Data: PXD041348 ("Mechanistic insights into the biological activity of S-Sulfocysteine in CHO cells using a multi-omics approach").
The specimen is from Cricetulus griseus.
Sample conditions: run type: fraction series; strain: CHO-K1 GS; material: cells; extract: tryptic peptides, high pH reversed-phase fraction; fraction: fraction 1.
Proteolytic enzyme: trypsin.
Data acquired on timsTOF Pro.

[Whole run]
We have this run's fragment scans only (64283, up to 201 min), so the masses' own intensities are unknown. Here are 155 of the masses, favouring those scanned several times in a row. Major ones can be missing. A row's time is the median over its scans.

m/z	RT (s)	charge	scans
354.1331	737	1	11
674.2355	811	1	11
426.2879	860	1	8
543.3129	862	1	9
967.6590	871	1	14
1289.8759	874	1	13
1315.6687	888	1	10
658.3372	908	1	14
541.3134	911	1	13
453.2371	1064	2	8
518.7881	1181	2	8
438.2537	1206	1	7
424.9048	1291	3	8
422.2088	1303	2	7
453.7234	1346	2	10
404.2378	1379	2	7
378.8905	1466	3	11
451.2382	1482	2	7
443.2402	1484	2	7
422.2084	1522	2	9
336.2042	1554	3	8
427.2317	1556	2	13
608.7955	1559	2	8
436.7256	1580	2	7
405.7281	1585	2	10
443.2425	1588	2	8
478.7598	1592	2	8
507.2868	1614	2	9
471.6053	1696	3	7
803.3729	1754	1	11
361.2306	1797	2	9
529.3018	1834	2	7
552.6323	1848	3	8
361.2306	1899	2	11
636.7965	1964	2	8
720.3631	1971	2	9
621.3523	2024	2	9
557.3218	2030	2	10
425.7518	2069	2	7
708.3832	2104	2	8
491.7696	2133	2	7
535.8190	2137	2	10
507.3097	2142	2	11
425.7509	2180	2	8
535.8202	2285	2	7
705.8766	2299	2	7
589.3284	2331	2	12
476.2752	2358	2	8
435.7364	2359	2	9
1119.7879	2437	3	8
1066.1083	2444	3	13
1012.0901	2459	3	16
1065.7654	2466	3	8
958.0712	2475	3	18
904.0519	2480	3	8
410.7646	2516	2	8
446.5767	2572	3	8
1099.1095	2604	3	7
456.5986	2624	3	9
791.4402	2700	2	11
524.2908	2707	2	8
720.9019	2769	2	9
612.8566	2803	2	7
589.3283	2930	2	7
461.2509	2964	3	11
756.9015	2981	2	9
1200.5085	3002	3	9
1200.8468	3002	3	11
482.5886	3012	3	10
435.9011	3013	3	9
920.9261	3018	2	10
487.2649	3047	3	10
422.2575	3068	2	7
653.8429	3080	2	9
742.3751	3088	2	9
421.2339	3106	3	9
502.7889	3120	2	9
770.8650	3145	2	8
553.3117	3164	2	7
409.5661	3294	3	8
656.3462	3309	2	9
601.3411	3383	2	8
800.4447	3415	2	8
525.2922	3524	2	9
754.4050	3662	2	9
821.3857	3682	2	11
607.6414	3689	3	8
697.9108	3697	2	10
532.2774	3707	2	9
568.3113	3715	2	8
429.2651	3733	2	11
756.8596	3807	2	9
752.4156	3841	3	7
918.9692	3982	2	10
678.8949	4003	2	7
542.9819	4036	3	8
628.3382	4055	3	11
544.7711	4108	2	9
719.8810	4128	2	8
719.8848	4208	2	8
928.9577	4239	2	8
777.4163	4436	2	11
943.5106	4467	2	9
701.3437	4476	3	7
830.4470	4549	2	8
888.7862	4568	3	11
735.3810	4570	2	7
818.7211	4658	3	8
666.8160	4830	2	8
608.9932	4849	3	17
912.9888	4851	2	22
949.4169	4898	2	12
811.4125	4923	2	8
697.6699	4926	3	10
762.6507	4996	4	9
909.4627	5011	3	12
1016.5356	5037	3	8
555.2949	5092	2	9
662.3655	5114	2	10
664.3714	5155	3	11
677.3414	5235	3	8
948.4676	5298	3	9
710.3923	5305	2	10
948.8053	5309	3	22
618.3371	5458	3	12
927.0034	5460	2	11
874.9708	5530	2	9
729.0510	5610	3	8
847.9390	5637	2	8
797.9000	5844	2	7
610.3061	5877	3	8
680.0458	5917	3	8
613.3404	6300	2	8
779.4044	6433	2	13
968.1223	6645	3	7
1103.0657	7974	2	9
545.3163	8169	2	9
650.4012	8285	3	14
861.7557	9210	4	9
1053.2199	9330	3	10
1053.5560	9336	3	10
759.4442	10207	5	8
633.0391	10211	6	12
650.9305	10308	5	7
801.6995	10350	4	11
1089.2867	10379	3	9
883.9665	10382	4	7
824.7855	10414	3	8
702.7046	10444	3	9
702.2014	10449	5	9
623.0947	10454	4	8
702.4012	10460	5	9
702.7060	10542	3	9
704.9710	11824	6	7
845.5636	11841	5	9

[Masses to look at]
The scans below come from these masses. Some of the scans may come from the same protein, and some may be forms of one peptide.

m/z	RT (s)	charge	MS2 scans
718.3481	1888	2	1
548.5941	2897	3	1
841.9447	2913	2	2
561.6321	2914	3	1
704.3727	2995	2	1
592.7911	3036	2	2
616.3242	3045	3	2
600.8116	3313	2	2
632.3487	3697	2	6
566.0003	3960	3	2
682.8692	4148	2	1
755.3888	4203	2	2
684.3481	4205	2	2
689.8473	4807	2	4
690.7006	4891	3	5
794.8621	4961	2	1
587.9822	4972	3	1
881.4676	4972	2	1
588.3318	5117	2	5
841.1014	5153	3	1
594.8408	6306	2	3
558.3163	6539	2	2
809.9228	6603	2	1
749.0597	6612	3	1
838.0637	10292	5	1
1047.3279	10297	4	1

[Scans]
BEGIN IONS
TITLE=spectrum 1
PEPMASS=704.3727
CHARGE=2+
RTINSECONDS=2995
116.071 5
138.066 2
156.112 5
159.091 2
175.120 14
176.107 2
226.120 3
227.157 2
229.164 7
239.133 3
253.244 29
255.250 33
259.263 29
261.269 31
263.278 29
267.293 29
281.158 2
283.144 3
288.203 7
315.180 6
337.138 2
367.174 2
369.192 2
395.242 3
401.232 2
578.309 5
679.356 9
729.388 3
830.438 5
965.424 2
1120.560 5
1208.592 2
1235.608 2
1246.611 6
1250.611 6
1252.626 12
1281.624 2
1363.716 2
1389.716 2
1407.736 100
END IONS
Sequence: [TMTpro]-SGETPQTDIR, 0.70
Protein: Neutral alpha-glucosidase AB (Ganab, A0A8C2MU62), if the peptide is right
Peak assignments: y1 = 175.120; y2 = 288.203; b3 = 578.309; b4 = 679.356; y6 = 729.388; y7 = 830.438; b8 = 1120.560; prec = 1407.736

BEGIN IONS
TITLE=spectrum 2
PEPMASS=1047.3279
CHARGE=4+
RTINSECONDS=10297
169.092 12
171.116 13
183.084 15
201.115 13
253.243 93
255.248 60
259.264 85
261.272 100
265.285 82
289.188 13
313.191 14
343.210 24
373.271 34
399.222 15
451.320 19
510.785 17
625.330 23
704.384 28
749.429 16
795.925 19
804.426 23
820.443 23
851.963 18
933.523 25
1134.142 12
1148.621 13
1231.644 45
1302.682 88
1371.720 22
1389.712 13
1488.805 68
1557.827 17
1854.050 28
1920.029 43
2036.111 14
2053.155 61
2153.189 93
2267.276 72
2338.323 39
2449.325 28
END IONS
Sequence: [TMTpro]-SLEDALSQTASVTLQAITAQNAAVQAVNAHSNILK[TMTpro], 0.60
Protein: MICOS complex subunit MIC60 (Immt, A0A9J7JX72), if the peptide is right
Peak assignments: y1 = 451.320; b5 = 820.443; b6 = 933.523; y19(2+) = 1134.142; b8 = 1148.621; b9-H2O = 1231.644; b10-H2O = 1302.682; b11-H2O = 1389.712; b12-H2O = 1488.805; y15 = 1854.050; b16 = 1920.029; y17-NH3 = 2036.111; y17 = 2053.155; y19 = 2267.276; y20 = 2338.323; y21-NH3 = 2449.325

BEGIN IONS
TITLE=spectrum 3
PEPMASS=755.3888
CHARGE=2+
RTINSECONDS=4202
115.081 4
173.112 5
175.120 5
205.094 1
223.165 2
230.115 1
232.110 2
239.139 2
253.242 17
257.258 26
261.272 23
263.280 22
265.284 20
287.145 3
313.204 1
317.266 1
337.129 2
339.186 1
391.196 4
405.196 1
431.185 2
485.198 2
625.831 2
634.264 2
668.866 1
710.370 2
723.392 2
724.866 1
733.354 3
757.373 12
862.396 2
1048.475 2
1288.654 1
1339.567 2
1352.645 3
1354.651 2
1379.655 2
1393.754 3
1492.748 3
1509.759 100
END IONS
Sequence: [TMTpro]-ITEEVQDTDR, 0.90
Protein: Endoplasmic reticulum lectin (Os9, A0A9J7H8W3)
Peak assignments: y1 = 175.120; y3 = 391.196; y6 = 733.354; y7 = 862.396

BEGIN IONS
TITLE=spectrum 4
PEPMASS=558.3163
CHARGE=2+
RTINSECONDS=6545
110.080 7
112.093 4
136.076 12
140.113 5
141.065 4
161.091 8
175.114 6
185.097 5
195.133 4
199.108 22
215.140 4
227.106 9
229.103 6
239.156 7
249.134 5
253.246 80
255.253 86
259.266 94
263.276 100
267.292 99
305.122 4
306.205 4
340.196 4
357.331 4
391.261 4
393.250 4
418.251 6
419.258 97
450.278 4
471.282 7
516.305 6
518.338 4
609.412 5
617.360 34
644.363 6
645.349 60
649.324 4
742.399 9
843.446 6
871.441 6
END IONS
Sequence: [TMTpro]-NPEPELL, 0.95
Protein: Neutral alpha-glucosidase AB (Ganab, A0A8C2MU62)
Peak assignments: a1 = 391.261; b1 = 419.258; y4 = 471.282; b2 = 516.305; a3 = 617.360; b3 = 645.349; b4 = 742.399; a5 = 843.446; b5 = 871.441

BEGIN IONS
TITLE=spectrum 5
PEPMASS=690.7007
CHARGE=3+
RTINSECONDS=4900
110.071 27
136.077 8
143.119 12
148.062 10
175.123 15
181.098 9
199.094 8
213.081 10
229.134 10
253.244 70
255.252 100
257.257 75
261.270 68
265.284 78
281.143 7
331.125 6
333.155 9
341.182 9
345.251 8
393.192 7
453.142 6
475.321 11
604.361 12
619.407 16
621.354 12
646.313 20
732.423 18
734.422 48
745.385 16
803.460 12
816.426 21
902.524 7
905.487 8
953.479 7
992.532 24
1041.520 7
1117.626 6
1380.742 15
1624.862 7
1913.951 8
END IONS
Sequence: [TMTpro]-GIEQAVQSHAVAEEAAR, 0.99
Protein: MICOS complex subunit MIC60 (Immt, A0A9J7JX72)
Peak assignments: imm(H) = 110.071; y2-NH3 = 229.134; b2 = 475.321; b3 = 604.361; y6 = 646.313; b4 = 732.423; y7 = 745.385; b5 = 803.460; y8 = 816.426; b6 = 902.524; y9 = 953.479; b8 = 1117.626; b13 = 1624.862

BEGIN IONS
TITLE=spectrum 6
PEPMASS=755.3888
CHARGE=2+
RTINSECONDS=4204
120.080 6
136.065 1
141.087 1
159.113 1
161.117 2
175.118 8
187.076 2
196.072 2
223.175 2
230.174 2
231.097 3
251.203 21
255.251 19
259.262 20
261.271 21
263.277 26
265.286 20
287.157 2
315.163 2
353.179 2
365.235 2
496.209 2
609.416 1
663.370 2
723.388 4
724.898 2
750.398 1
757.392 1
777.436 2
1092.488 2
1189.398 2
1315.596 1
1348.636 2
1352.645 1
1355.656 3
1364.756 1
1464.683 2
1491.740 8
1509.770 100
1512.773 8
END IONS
Sequence: [TMTpro]-ITEEVQDTDR, 0.90
Protein: Endoplasmic reticulum lectin (Os9, A0A9J7H8W3)
Peak assignments: y1 = 175.118; b4 = 777.436; y9 = 1092.488; prec = 1509.770

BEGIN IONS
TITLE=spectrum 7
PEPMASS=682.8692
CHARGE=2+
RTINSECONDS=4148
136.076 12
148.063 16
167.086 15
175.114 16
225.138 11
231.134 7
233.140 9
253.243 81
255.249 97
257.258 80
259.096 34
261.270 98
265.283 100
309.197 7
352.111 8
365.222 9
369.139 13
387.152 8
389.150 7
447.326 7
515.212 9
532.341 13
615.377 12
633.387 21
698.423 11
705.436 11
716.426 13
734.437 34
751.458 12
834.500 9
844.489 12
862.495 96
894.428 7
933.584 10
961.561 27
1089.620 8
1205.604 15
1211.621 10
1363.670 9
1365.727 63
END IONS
Sequence: [TMTpro]-GIGTTQVQQE, 0.99
Protein: MICOS complex subunit MIC60 (Immt, A0A9J7JX72)
Peak assignments: y1 = 148.063; y3-NH3 = 387.152; a2 = 447.326; b3 = 532.341; b4-H2O = 615.377; b4 = 633.387; b5-H2O = 716.426; b5 = 734.437; a6 = 834.500; b6-H2O = 844.489; b6 = 862.495; b7 = 961.561; b8 = 1089.620

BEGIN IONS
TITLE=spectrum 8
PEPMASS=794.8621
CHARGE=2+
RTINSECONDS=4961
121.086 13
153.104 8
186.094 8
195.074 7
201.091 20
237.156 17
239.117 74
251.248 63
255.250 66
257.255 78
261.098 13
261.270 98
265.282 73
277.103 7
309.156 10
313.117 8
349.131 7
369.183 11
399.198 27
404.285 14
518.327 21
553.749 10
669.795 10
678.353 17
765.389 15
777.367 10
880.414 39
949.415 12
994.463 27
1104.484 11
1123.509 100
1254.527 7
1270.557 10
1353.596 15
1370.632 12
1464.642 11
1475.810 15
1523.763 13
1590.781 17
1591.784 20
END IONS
Sequence: [TMTpro]-VNC[Carbamidomethyl]SDNEFTQA, 0.99
Protein: MICOS complex subunit MIC60 (Immt, A0A9J7JX72)
Peak assignments: y2-NH3 = 201.091; b1 = 404.285; b2 = 518.327; b3 = 678.353; b4 = 765.389; b5 = 880.414; b6 = 994.463; b7 = 1123.509; b8 = 1270.557; b9-H2O = 1353.596

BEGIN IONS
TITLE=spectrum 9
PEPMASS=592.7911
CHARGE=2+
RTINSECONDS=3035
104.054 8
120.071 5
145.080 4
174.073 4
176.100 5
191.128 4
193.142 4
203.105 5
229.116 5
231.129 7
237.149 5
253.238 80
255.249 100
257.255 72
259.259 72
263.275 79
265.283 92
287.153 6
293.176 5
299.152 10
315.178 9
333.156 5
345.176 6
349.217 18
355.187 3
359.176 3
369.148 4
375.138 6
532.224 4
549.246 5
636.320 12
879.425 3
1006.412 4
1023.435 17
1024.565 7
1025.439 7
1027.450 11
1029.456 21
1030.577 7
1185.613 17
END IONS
Sequence: [TMTpro]-AMENEMR, 0.40
Protein: MICOS complex subunit MIC60 (Immt, A0A9J7JX72), if the peptide is right
Peak assignments: imm(M) = 104.054; y4-NH3 = 532.224; y4 = 549.246; b5 = 879.425

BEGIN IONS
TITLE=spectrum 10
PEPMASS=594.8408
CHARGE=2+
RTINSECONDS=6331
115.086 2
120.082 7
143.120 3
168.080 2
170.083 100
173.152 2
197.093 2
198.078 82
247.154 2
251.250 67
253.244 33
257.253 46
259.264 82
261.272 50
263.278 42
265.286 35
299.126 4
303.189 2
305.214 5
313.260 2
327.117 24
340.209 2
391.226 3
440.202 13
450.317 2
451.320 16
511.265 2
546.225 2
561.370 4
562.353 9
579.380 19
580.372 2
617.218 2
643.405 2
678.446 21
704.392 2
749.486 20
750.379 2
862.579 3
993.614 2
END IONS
Sequence: [Acetyl]-M[Oxidation]HAVLQK[TMTpro], 0.35
Protein: Ester hydrolase C11orf54 homolog isoform X2 (CUNH11orf54, A0A9J7K7X0), if the peptide is right
Peak assignments: cleaved tag = 305.214; b2 = 327.117; y1 = 451.320; y2-H2O = 561.370; y2-NH3 = 562.353; y2 = 579.380; y5 = 862.579

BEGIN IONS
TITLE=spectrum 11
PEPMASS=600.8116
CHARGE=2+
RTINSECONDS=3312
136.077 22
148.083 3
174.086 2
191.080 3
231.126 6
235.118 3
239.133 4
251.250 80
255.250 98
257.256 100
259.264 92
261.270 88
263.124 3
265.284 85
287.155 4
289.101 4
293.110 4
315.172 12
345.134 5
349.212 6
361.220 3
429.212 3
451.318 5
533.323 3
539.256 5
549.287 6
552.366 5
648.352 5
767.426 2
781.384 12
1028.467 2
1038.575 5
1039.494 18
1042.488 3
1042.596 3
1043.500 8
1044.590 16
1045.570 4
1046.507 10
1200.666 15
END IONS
Sequence: [TMTpro]-DLESNYR, 0.90
Protein: Endoplasmic reticulum lectin (Os9, A0A9J7H8W3)
Peak assignments: imm(Y) = 136.077; b2 = 533.323; y4 = 539.256; y6 = 781.384

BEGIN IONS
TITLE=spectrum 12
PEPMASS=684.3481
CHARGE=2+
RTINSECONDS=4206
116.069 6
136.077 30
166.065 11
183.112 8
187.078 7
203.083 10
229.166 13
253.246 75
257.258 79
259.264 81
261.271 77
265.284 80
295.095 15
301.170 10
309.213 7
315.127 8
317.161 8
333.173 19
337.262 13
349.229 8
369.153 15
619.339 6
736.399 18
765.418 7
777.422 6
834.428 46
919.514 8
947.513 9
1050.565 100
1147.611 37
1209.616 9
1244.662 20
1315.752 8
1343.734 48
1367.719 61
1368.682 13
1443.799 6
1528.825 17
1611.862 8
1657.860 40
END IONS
Sequence: [TMTpro]-GQESAGIVTSD, 0.25
Protein: Amidophosphoribosyltransferase (Ppat, A0A061IN58), if the peptide is right
Peak assignments: b3 = 619.339; b6 = 834.428; a7 = 919.514; b7 = 947.513; b9 = 1147.611

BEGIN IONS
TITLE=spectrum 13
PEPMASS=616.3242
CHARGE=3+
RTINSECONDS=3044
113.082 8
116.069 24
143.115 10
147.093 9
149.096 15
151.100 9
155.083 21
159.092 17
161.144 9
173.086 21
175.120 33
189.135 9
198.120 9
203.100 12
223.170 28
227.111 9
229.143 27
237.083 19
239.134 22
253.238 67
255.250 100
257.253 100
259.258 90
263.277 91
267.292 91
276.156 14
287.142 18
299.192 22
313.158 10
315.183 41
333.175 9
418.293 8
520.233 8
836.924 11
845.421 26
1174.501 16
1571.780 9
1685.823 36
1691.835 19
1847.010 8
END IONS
Sequence: [TMTpro]-IVRPGAEGNEEDTR, 0.90
Protein: Endoplasmic reticulum lectin (Os9, A0A9J7H8W3)
Peak assignments: y1 = 175.120; b1 = 418.293; y4 = 520.233; b13(2+) = 836.924; y11 = 1174.501; b12 = 1571.780

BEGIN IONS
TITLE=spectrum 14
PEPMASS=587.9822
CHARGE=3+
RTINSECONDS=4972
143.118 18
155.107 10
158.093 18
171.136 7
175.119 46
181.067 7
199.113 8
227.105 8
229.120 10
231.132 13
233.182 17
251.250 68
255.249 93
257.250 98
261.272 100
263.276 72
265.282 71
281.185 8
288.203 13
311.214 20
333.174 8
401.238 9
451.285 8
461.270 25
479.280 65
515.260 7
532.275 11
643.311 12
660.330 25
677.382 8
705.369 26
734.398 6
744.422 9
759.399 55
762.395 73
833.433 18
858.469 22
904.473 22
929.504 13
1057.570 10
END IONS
Sequence: [TMTpro]-SSPEGAAVVQEDLR, 0.99
Protein: Nesprin-3 (Syne3, G3HZ73)
Peak assignments: y1-NH3 = 158.093; y1 = 175.119; internal PE = 227.105; internal DL = 229.120; y2 = 288.203; a2 = 451.285; b2-H2O = 461.270; b2 = 479.280; y4 = 532.275; y5-NH3 = 643.311; y5 = 660.330; a4 = 677.382; b4 = 705.369; a5 = 734.398; y6 = 759.399; b5 = 762.395; b6 = 833.433; y7 = 858.469; b7 = 904.473; y8 = 929.504; y10 = 1057.570

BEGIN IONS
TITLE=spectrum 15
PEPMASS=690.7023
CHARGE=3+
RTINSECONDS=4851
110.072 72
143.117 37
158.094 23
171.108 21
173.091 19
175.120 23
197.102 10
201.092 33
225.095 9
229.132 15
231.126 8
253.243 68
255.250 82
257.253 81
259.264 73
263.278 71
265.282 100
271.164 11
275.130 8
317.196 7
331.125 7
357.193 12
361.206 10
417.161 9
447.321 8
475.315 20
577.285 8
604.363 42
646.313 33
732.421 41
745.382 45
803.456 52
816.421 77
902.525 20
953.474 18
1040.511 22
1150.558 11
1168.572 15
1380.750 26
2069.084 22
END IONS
Same precursor as scan 5. The peaks in common include that scan's b3, b4, b5, b6, y6, y7, y8 and y9.
Sequence: [TMTpro]-GIEQAVQSHAVAEEAAR, 0.99
Protein: MICOS complex subunit MIC60 (Immt, A0A9J7JX72)
Peak assignments: imm(H) = 110.072; y1-NH3 = 158.094; y1 = 175.120; y2-NH3 = 229.132; y3 = 317.196; a2 = 447.321; b2 = 475.315; b3 = 604.363; y6 = 646.313; b4 = 732.421; y7 = 745.382; b5 = 803.456; y8 = 816.421; b6 = 902.525; y9 = 953.474; y10 = 1040.511; y11-H2O = 1150.558; y11 = 1168.572

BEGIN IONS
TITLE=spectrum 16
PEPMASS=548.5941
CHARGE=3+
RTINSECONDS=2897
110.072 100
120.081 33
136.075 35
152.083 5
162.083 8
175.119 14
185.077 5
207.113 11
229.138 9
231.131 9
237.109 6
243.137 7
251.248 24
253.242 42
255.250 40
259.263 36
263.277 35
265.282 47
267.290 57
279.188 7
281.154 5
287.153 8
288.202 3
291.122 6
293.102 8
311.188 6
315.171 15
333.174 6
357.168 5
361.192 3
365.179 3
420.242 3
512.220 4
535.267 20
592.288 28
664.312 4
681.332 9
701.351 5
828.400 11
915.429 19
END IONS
Sequence: [TMTpro]-DDGHSFNYQTR, 0.99
Protein: Neutral alpha-glucosidase AB (Ganab, A0A8C2MU62)
Peak assignments: imm(H) = 110.072; imm(F) = 120.081; imm(Y) = 136.075; y1 = 175.119; b4(2+) = 365.179; b1 = 420.242; b2 = 535.267; b3 = 592.288; y5-NH3 = 664.312; y5 = 681.332; y6 = 828.400; y7 = 915.429

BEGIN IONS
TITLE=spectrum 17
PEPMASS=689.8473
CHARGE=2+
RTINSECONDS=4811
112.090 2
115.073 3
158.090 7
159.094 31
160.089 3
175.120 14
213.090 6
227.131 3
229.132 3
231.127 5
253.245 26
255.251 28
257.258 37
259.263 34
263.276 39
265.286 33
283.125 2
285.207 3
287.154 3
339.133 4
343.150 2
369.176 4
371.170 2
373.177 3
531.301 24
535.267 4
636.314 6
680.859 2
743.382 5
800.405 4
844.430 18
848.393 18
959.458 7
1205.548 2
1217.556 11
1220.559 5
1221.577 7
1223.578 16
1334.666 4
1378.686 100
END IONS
Sequence: [TMTpro]-DDTPDWVAR, 0.99
Protein: Amidophosphoribosyltransferase (Ppat, A0A061IN58)
Peak assignments: y1-NH3 = 158.090; imm(W) = 159.094; y1 = 175.120; y2-NH3 = 229.132; y4 = 531.301; b2 = 535.267; b3 = 636.314; y6 = 743.382; y7 = 844.430; b5 = 848.393; y8 = 959.458; prec = 1378.686

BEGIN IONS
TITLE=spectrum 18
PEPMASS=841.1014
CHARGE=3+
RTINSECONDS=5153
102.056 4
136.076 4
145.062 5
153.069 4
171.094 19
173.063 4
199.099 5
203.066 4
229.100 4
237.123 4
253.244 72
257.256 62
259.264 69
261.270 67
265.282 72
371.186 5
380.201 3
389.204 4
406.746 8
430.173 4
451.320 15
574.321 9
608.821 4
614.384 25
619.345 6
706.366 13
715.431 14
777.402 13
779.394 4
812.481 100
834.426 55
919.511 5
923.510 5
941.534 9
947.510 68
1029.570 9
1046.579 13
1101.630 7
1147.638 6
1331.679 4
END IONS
Sequence: [TMTpro]-GQESAGIVTSDGSSEPTYK[TMTpro], 0.99
Protein: Amidophosphoribosyltransferase (Ppat, A0A061IN58)
Peak assignments: imm(E) = 102.056; imm(Y) = 136.076; internal GS = 145.062; internal SD = 203.066; y4(2+) = 406.746; y1 = 451.320; y2 = 614.384; b3 = 619.345; b4 = 706.366; y3 = 715.431; b5 = 777.402; y12-NH3(2+) = 779.394; y4 = 812.481; b6 = 834.426; a7 = 919.511; y5-H2O = 923.510; y5 = 941.534; b7 = 947.510; b8 = 1046.579; b9 = 1147.638; b11-H2O = 1331.679

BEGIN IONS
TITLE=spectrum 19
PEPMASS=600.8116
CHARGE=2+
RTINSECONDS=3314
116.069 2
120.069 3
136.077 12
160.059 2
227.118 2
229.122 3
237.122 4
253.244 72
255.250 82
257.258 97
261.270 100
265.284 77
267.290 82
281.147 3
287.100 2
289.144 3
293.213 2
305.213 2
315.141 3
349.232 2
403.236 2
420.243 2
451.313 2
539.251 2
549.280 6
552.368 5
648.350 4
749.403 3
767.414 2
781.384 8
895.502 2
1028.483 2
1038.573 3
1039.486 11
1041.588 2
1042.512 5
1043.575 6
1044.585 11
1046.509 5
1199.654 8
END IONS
Sequence: [TMTpro]-DLESNYR, 0.90
Protein: Endoplasmic reticulum lectin (Os9, A0A9J7H8W3)
Peak assignments: imm(Y) = 136.077; cleaved tag = 305.213; b1 = 420.243; y4 = 539.251; b4 = 749.403; y6 = 781.384

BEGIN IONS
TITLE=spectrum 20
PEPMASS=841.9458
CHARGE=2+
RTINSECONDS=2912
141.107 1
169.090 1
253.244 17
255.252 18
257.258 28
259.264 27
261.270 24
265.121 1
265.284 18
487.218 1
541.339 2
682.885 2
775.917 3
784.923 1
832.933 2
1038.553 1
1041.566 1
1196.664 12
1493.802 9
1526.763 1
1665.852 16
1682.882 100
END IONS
Sequence: [TMTpro]-QESK[TMTpro]DPAEGN, 0.85
Protein: Neutral alpha-glucosidase AB (Ganab, A0A8C2MU62)
Peak assignments: y5 = 487.218; b7(2+) = 682.885; b9(2+) = 775.917; prec-H2O(2+) = 832.933; b5 = 1196.664; b8 = 1493.802; prec = 1682.882

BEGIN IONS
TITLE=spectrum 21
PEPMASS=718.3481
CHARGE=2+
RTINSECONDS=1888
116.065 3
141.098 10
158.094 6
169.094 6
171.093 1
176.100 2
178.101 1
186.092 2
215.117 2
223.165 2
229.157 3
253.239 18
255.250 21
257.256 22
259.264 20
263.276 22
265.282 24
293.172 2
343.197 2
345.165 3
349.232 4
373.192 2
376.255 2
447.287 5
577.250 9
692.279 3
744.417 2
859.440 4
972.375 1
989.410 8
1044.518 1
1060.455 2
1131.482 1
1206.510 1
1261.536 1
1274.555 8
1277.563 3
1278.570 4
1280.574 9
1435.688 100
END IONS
Sequence: [TMTpro]-AAPAEDQGC[Carbamidomethyl]GR, 0.90
Protein: Sortilin (Sort1, A0A8C2M6K2)
Peak assignments: y1-NH3 = 158.094; y2-NH3 = 215.117; b1 = 376.255; b2 = 447.287; y5 = 577.250; y6 = 692.279; b5 = 744.417; b6 = 859.440; y9-NH3 = 972.375; y9 = 989.410; b8 = 1044.518; y10 = 1060.455; prec = 1435.688

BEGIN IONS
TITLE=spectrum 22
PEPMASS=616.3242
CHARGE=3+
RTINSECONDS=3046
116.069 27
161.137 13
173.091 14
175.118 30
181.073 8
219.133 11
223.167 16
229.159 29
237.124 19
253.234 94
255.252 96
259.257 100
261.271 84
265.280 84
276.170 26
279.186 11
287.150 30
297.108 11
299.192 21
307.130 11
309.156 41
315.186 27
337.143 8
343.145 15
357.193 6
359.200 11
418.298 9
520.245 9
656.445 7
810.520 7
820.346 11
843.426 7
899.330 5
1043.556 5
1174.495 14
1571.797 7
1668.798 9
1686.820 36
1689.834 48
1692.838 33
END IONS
The same precursor as scan 13 and at about the same time. Recurring here: that scan's b1, b12, y1, y4 and y11.
Sequence: [TMTpro]-IVRPGAEGNEEDTR, 0.90
Protein: Endoplasmic reticulum lectin (Os9, A0A9J7H8W3)
Peak assignments: y1 = 175.118; y2 = 276.170; b1 = 418.298; y4 = 520.245; b3-NH3 = 656.445; b5-NH3 = 810.520; y7 = 820.346; y11 = 1174.495; b12 = 1571.797

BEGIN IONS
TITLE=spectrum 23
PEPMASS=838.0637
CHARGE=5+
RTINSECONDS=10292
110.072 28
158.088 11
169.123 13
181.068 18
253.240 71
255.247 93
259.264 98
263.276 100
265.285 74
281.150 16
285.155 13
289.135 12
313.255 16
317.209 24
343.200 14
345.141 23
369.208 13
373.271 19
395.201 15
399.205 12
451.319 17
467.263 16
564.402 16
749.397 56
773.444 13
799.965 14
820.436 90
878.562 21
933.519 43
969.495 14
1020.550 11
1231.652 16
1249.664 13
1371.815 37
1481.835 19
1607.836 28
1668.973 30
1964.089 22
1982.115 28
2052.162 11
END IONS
Sequence: [TMTpro]-SLEDALSQTASVTLQAITAQNAAVQAVNAHSNILK[TMTpro], 0.90
Protein: MICOS complex subunit MIC60 (Immt, A0A9J7JX72)
Peak assignments: imm(H) = 110.072; internal AVN = 285.155; y1 = 451.319; y2 = 564.402; b4 = 749.397; b5 = 820.436; y5 = 878.562; b6 = 933.519; b7 = 1020.550; b9-H2O = 1231.652; b9 = 1249.664; y11-NH3 = 1481.835; b13 = 1607.836; y13 = 1668.973; y16-H2O = 1964.089; y16 = 1982.115

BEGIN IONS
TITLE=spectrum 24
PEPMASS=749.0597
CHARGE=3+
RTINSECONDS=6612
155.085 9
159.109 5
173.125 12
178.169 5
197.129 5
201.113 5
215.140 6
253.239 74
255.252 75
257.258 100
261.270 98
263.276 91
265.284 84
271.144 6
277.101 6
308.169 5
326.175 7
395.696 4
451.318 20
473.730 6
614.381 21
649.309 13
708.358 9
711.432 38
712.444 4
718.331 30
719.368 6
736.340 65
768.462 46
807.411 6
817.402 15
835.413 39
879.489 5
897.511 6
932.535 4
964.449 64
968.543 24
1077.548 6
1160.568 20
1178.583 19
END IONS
Sequence: [TMTpro]-DDNSVELTVAEGPYK[TMTpro], 0.90
Protein: Neutral alpha-glucosidase AB (Ganab, A0A8C2MU62)
Peak assignments: internal LT-H2O = 197.129; internal LT = 215.140; y1 = 451.318; y2 = 614.381; b3 = 649.309; y3 = 711.432; b4-H2O = 718.331; b4 = 736.340; y4 = 768.462; a5 = 807.411; b5-H2O = 817.402; b5 = 835.413; y5-H2O = 879.489; y5 = 897.511; b6 = 964.449; y6 = 968.543; b7 = 1077.548; b8-H2O = 1160.568; b8 = 1178.583

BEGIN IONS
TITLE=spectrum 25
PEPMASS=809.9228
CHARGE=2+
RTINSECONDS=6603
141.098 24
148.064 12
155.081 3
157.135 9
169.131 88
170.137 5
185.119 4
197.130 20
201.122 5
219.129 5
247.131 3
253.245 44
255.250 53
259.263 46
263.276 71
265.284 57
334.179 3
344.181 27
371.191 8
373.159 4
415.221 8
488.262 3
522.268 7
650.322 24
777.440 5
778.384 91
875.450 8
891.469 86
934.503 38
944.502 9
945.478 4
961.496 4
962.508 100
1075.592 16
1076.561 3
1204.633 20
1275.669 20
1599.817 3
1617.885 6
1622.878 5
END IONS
Sequence: [TMTpro]-C[Carbamidomethyl]GQQLAIEAPVE, 0.99
Protein: Amidophosphoribosyltransferase (Ppat, A0A061IN58)
Peak assignments: internal PV = 197.130; y2 = 247.131; y3 = 344.181; y4 = 415.221; b2 = 522.268; b3 = 650.322; b4 = 778.384; b5 = 891.469; b6-H2O = 944.502; b6-NH3 = 945.478; b6 = 962.508; b7 = 1075.592; b8 = 1204.633; b9 = 1275.669

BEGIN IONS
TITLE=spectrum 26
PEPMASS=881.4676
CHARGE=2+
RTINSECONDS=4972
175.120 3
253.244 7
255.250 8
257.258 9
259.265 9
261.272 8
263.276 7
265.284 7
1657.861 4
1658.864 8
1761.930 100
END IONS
Sequence: [TMTpro]-SSPEGAAVVQEDLR, 0.60
Protein: Nesprin-3 (Syne3, G3HZ73), if the peptide is right
Peak assignments: y1 = 175.120; prec = 1761.930

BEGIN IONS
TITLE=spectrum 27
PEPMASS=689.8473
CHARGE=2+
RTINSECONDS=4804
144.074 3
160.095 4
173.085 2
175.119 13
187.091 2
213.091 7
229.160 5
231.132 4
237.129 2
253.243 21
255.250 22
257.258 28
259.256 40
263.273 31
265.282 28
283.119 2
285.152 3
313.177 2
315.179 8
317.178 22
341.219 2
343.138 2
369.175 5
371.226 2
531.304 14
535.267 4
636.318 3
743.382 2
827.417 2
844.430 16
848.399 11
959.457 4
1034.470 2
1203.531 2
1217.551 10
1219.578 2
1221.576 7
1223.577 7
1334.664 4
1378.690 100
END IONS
Same precursor as scan 17 and at about the same time. Shared peaks include that scan's b2, b3, b5, y1, y4, y6, y7 and y8.
Sequence: [TMTpro]-DDTPDWVAR, 0.99
Protein: Amidophosphoribosyltransferase (Ppat, A0A061IN58)
Peak assignments: y1 = 175.119; y4 = 531.304; b2 = 535.267; b3 = 636.318; y6 = 743.382; y7 = 844.430; b5 = 848.399; y8 = 959.457; b6 = 1034.470; prec = 1378.690

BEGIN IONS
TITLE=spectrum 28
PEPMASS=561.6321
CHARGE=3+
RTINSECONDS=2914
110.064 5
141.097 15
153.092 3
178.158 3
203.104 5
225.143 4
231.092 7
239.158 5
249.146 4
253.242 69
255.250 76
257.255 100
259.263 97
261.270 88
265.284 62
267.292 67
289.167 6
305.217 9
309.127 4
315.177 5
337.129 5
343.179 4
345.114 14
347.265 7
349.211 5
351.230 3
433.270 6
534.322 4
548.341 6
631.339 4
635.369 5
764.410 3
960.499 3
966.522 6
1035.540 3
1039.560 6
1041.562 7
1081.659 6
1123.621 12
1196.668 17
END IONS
Sequence: [TMTpro]-QESK[TMTpro]DPAEGN, 0.40
Protein: Neutral alpha-glucosidase AB (Ganab, A0A8C2MU62), if the peptide is right
Peak assignments: cleaved tag = 305.217; b1 = 433.270; a2 = 534.322; b3-H2O = 631.339; b4 = 1081.659; b5 = 1196.668

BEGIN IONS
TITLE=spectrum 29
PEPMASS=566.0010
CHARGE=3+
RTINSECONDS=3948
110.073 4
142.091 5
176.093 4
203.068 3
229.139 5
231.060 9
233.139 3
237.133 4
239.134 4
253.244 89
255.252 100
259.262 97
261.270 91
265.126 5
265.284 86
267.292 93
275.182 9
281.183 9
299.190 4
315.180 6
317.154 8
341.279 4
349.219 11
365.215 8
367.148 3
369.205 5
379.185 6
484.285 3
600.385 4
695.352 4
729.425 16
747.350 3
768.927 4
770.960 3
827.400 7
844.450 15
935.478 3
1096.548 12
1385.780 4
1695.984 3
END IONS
Sequence: [TMTpro]-K[TMTpro]DDEVQVVR, 0.90
Protein: Large ribosomal subunit protein uL24 (Rpl26, A0A3L7GMJ6)
Peak assignments: y6(2+) = 365.215; b3(2+) = 484.285; y5 = 600.385; y6 = 729.425; y7 = 844.450; prec = 1695.984

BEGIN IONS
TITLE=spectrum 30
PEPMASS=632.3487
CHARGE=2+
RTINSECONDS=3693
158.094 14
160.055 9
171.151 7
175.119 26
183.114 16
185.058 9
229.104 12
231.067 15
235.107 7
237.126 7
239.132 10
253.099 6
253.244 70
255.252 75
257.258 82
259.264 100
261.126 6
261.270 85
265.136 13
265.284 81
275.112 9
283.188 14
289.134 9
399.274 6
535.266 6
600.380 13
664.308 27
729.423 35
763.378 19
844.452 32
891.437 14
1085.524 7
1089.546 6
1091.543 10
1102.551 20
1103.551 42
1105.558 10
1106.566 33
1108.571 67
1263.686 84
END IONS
Relative to scan 29, the neutral mass is about 432.30 Da lighter. Recurring here: that scan's y5, y6 and y7.
Sequence: [TMTpro]-DDEVQVVR, 0.99
Protein: Large ribosomal subunit protein uL24 (Rpl26, A0A3L7GMJ6)
Peak assignments: y1-NH3 = 158.094; y1 = 175.119; b2 = 535.266; y5 = 600.380; b3 = 664.308; y6 = 729.423; b4 = 763.378; y7 = 844.452; b5 = 891.437; prec = 1263.686

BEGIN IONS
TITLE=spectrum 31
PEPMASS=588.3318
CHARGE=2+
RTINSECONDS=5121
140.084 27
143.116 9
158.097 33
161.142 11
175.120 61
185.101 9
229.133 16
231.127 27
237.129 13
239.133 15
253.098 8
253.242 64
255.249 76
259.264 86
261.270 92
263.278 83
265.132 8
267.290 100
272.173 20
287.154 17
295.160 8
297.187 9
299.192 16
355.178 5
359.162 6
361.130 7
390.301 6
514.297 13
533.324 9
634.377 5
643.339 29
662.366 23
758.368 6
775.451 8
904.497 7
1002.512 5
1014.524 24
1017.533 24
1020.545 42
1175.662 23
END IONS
Sequence: [TMTpro]-IDELEPR, 0.99
Protein: Neutral alpha-glucosidase AB (Ganab, A0A8C2MU62)
Peak assignments: y1 = 175.120; y2 = 272.173; a1 = 390.301; y4 = 514.297; b2 = 533.324; a3 = 634.377; y5 = 643.339; b3 = 662.366; y6 = 758.368; b4 = 775.451; b5 = 904.497; prec = 1175.662

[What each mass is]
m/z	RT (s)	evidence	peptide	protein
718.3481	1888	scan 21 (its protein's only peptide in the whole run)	[TMTpro]-AAPAEDQGC[Carbamidomethyl]GR	Sort1 (rests on one peptide)
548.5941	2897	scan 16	[TMTpro]-DDGHSFNYQTR	Ganab
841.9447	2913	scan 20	[TMTpro]-QESK[TMTpro]DPAEGN	Ganab
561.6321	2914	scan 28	[TMTpro]-QESK[TMTpro]DPAEGN (only a guess)	Ganab, if the peptide is right
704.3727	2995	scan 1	[TMTpro]-SGETPQTDIR (uncertain)	Ganab, if the peptide is right
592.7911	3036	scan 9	[TMTpro]-AMENEMR (only a guess)	Immt, if the peptide is right
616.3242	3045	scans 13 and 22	[TMTpro]-IVRPGAEGNEEDTR	Os9
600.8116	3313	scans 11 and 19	[TMTpro]-DLESNYR	Os9
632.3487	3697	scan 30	[TMTpro]-DDEVQVVR	Rpl26
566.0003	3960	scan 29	[TMTpro]-K[TMTpro]DDEVQVVR	Rpl26
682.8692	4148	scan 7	[TMTpro]-GIGTTQVQQE	Immt
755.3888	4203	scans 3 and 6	[TMTpro]-ITEEVQDTDR	Os9
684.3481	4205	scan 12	[TMTpro]-GQESAGIVTSD (only a guess)	Ppat, if the peptide is right
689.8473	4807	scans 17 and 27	[TMTpro]-DDTPDWVAR	Ppat
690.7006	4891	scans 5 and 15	[TMTpro]-GIEQAVQSHAVAEEAAR	Immt
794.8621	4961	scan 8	[TMTpro]-VNC[Carbamidomethyl]SDNEFTQA	Immt
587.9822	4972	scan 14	[TMTpro]-SSPEGAAVVQEDLR	Syne3
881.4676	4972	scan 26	[TMTpro]-SSPEGAAVVQEDLR (uncertain)	Syne3, if the peptide is right
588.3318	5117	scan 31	[TMTpro]-IDELEPR	Ganab
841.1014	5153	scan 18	[TMTpro]-GQESAGIVTSDGSSEPTYK[TMTpro]	Ppat
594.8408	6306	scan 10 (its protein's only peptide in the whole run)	[Acetyl]-M[Oxidation]HAVLQK[TMTpro] (only a guess)	CUNH11orf54, if the peptide is right (rests on one peptide)
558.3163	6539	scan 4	[TMTpro]-NPEPELL	Ganab
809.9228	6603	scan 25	[TMTpro]-C[Carbamidomethyl]GQQLAIEAPVE	Ppat
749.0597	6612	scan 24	[TMTpro]-DDNSVELTVAEGPYK[TMTpro]	Ganab
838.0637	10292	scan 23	[TMTpro]-SLEDALSQTASVTLQAITAQNAAVQAVNAHSNILK[TMTpro]	Immt
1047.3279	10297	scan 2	[TMTpro]-SLEDALSQTASVTLQAITAQNAAVQAVNAHSNILK[TMTpro] (uncertain)	Immt, if the peptide is right

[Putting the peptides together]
- Scans 3, 6, 11, 13, 19 and 22: 3 peptides of Endoplasmic reticulum lectin (Os9, A0A9J7H8W3). These scans cover residues 309-318, 653-666 and 700-706 of its 725 residues.
- Scans 4, 16, 20, 24 and 31: 5 peptides of Neutral alpha-glucosidase AB (Ganab, A0A8C2MU62). These scans cover residues 103-109, 134-148, 210-219, 676-682 and 869-879 of its 966 residues. Scans 1 and 28 may belong here too.
- Scans 5, 7, 8, 15 and 23: 4 peptides of MICOS complex subunit MIC60 (Immt, A0A9J7JX72). These scans cover residues 207-241, 532-548, 585-595 and 733-742 of its 742 residues. Scans 2 and 9 may belong here too.
- Scans 17, 18, 25 and 27: 3 peptides of Amidophosphoribosyltransferase (Ppat, A0A061IN58). These scans cover residues 44-62, 164-172 and 306-317 of its 517 residues. Scan 12 may belong here too.
- Scans 29 and 30: 2 peptides of Large ribosomal subunit protein uL24 (Rpl26, A0A3L7GMJ6). These scans cover residues 51-59 of its 145 residues.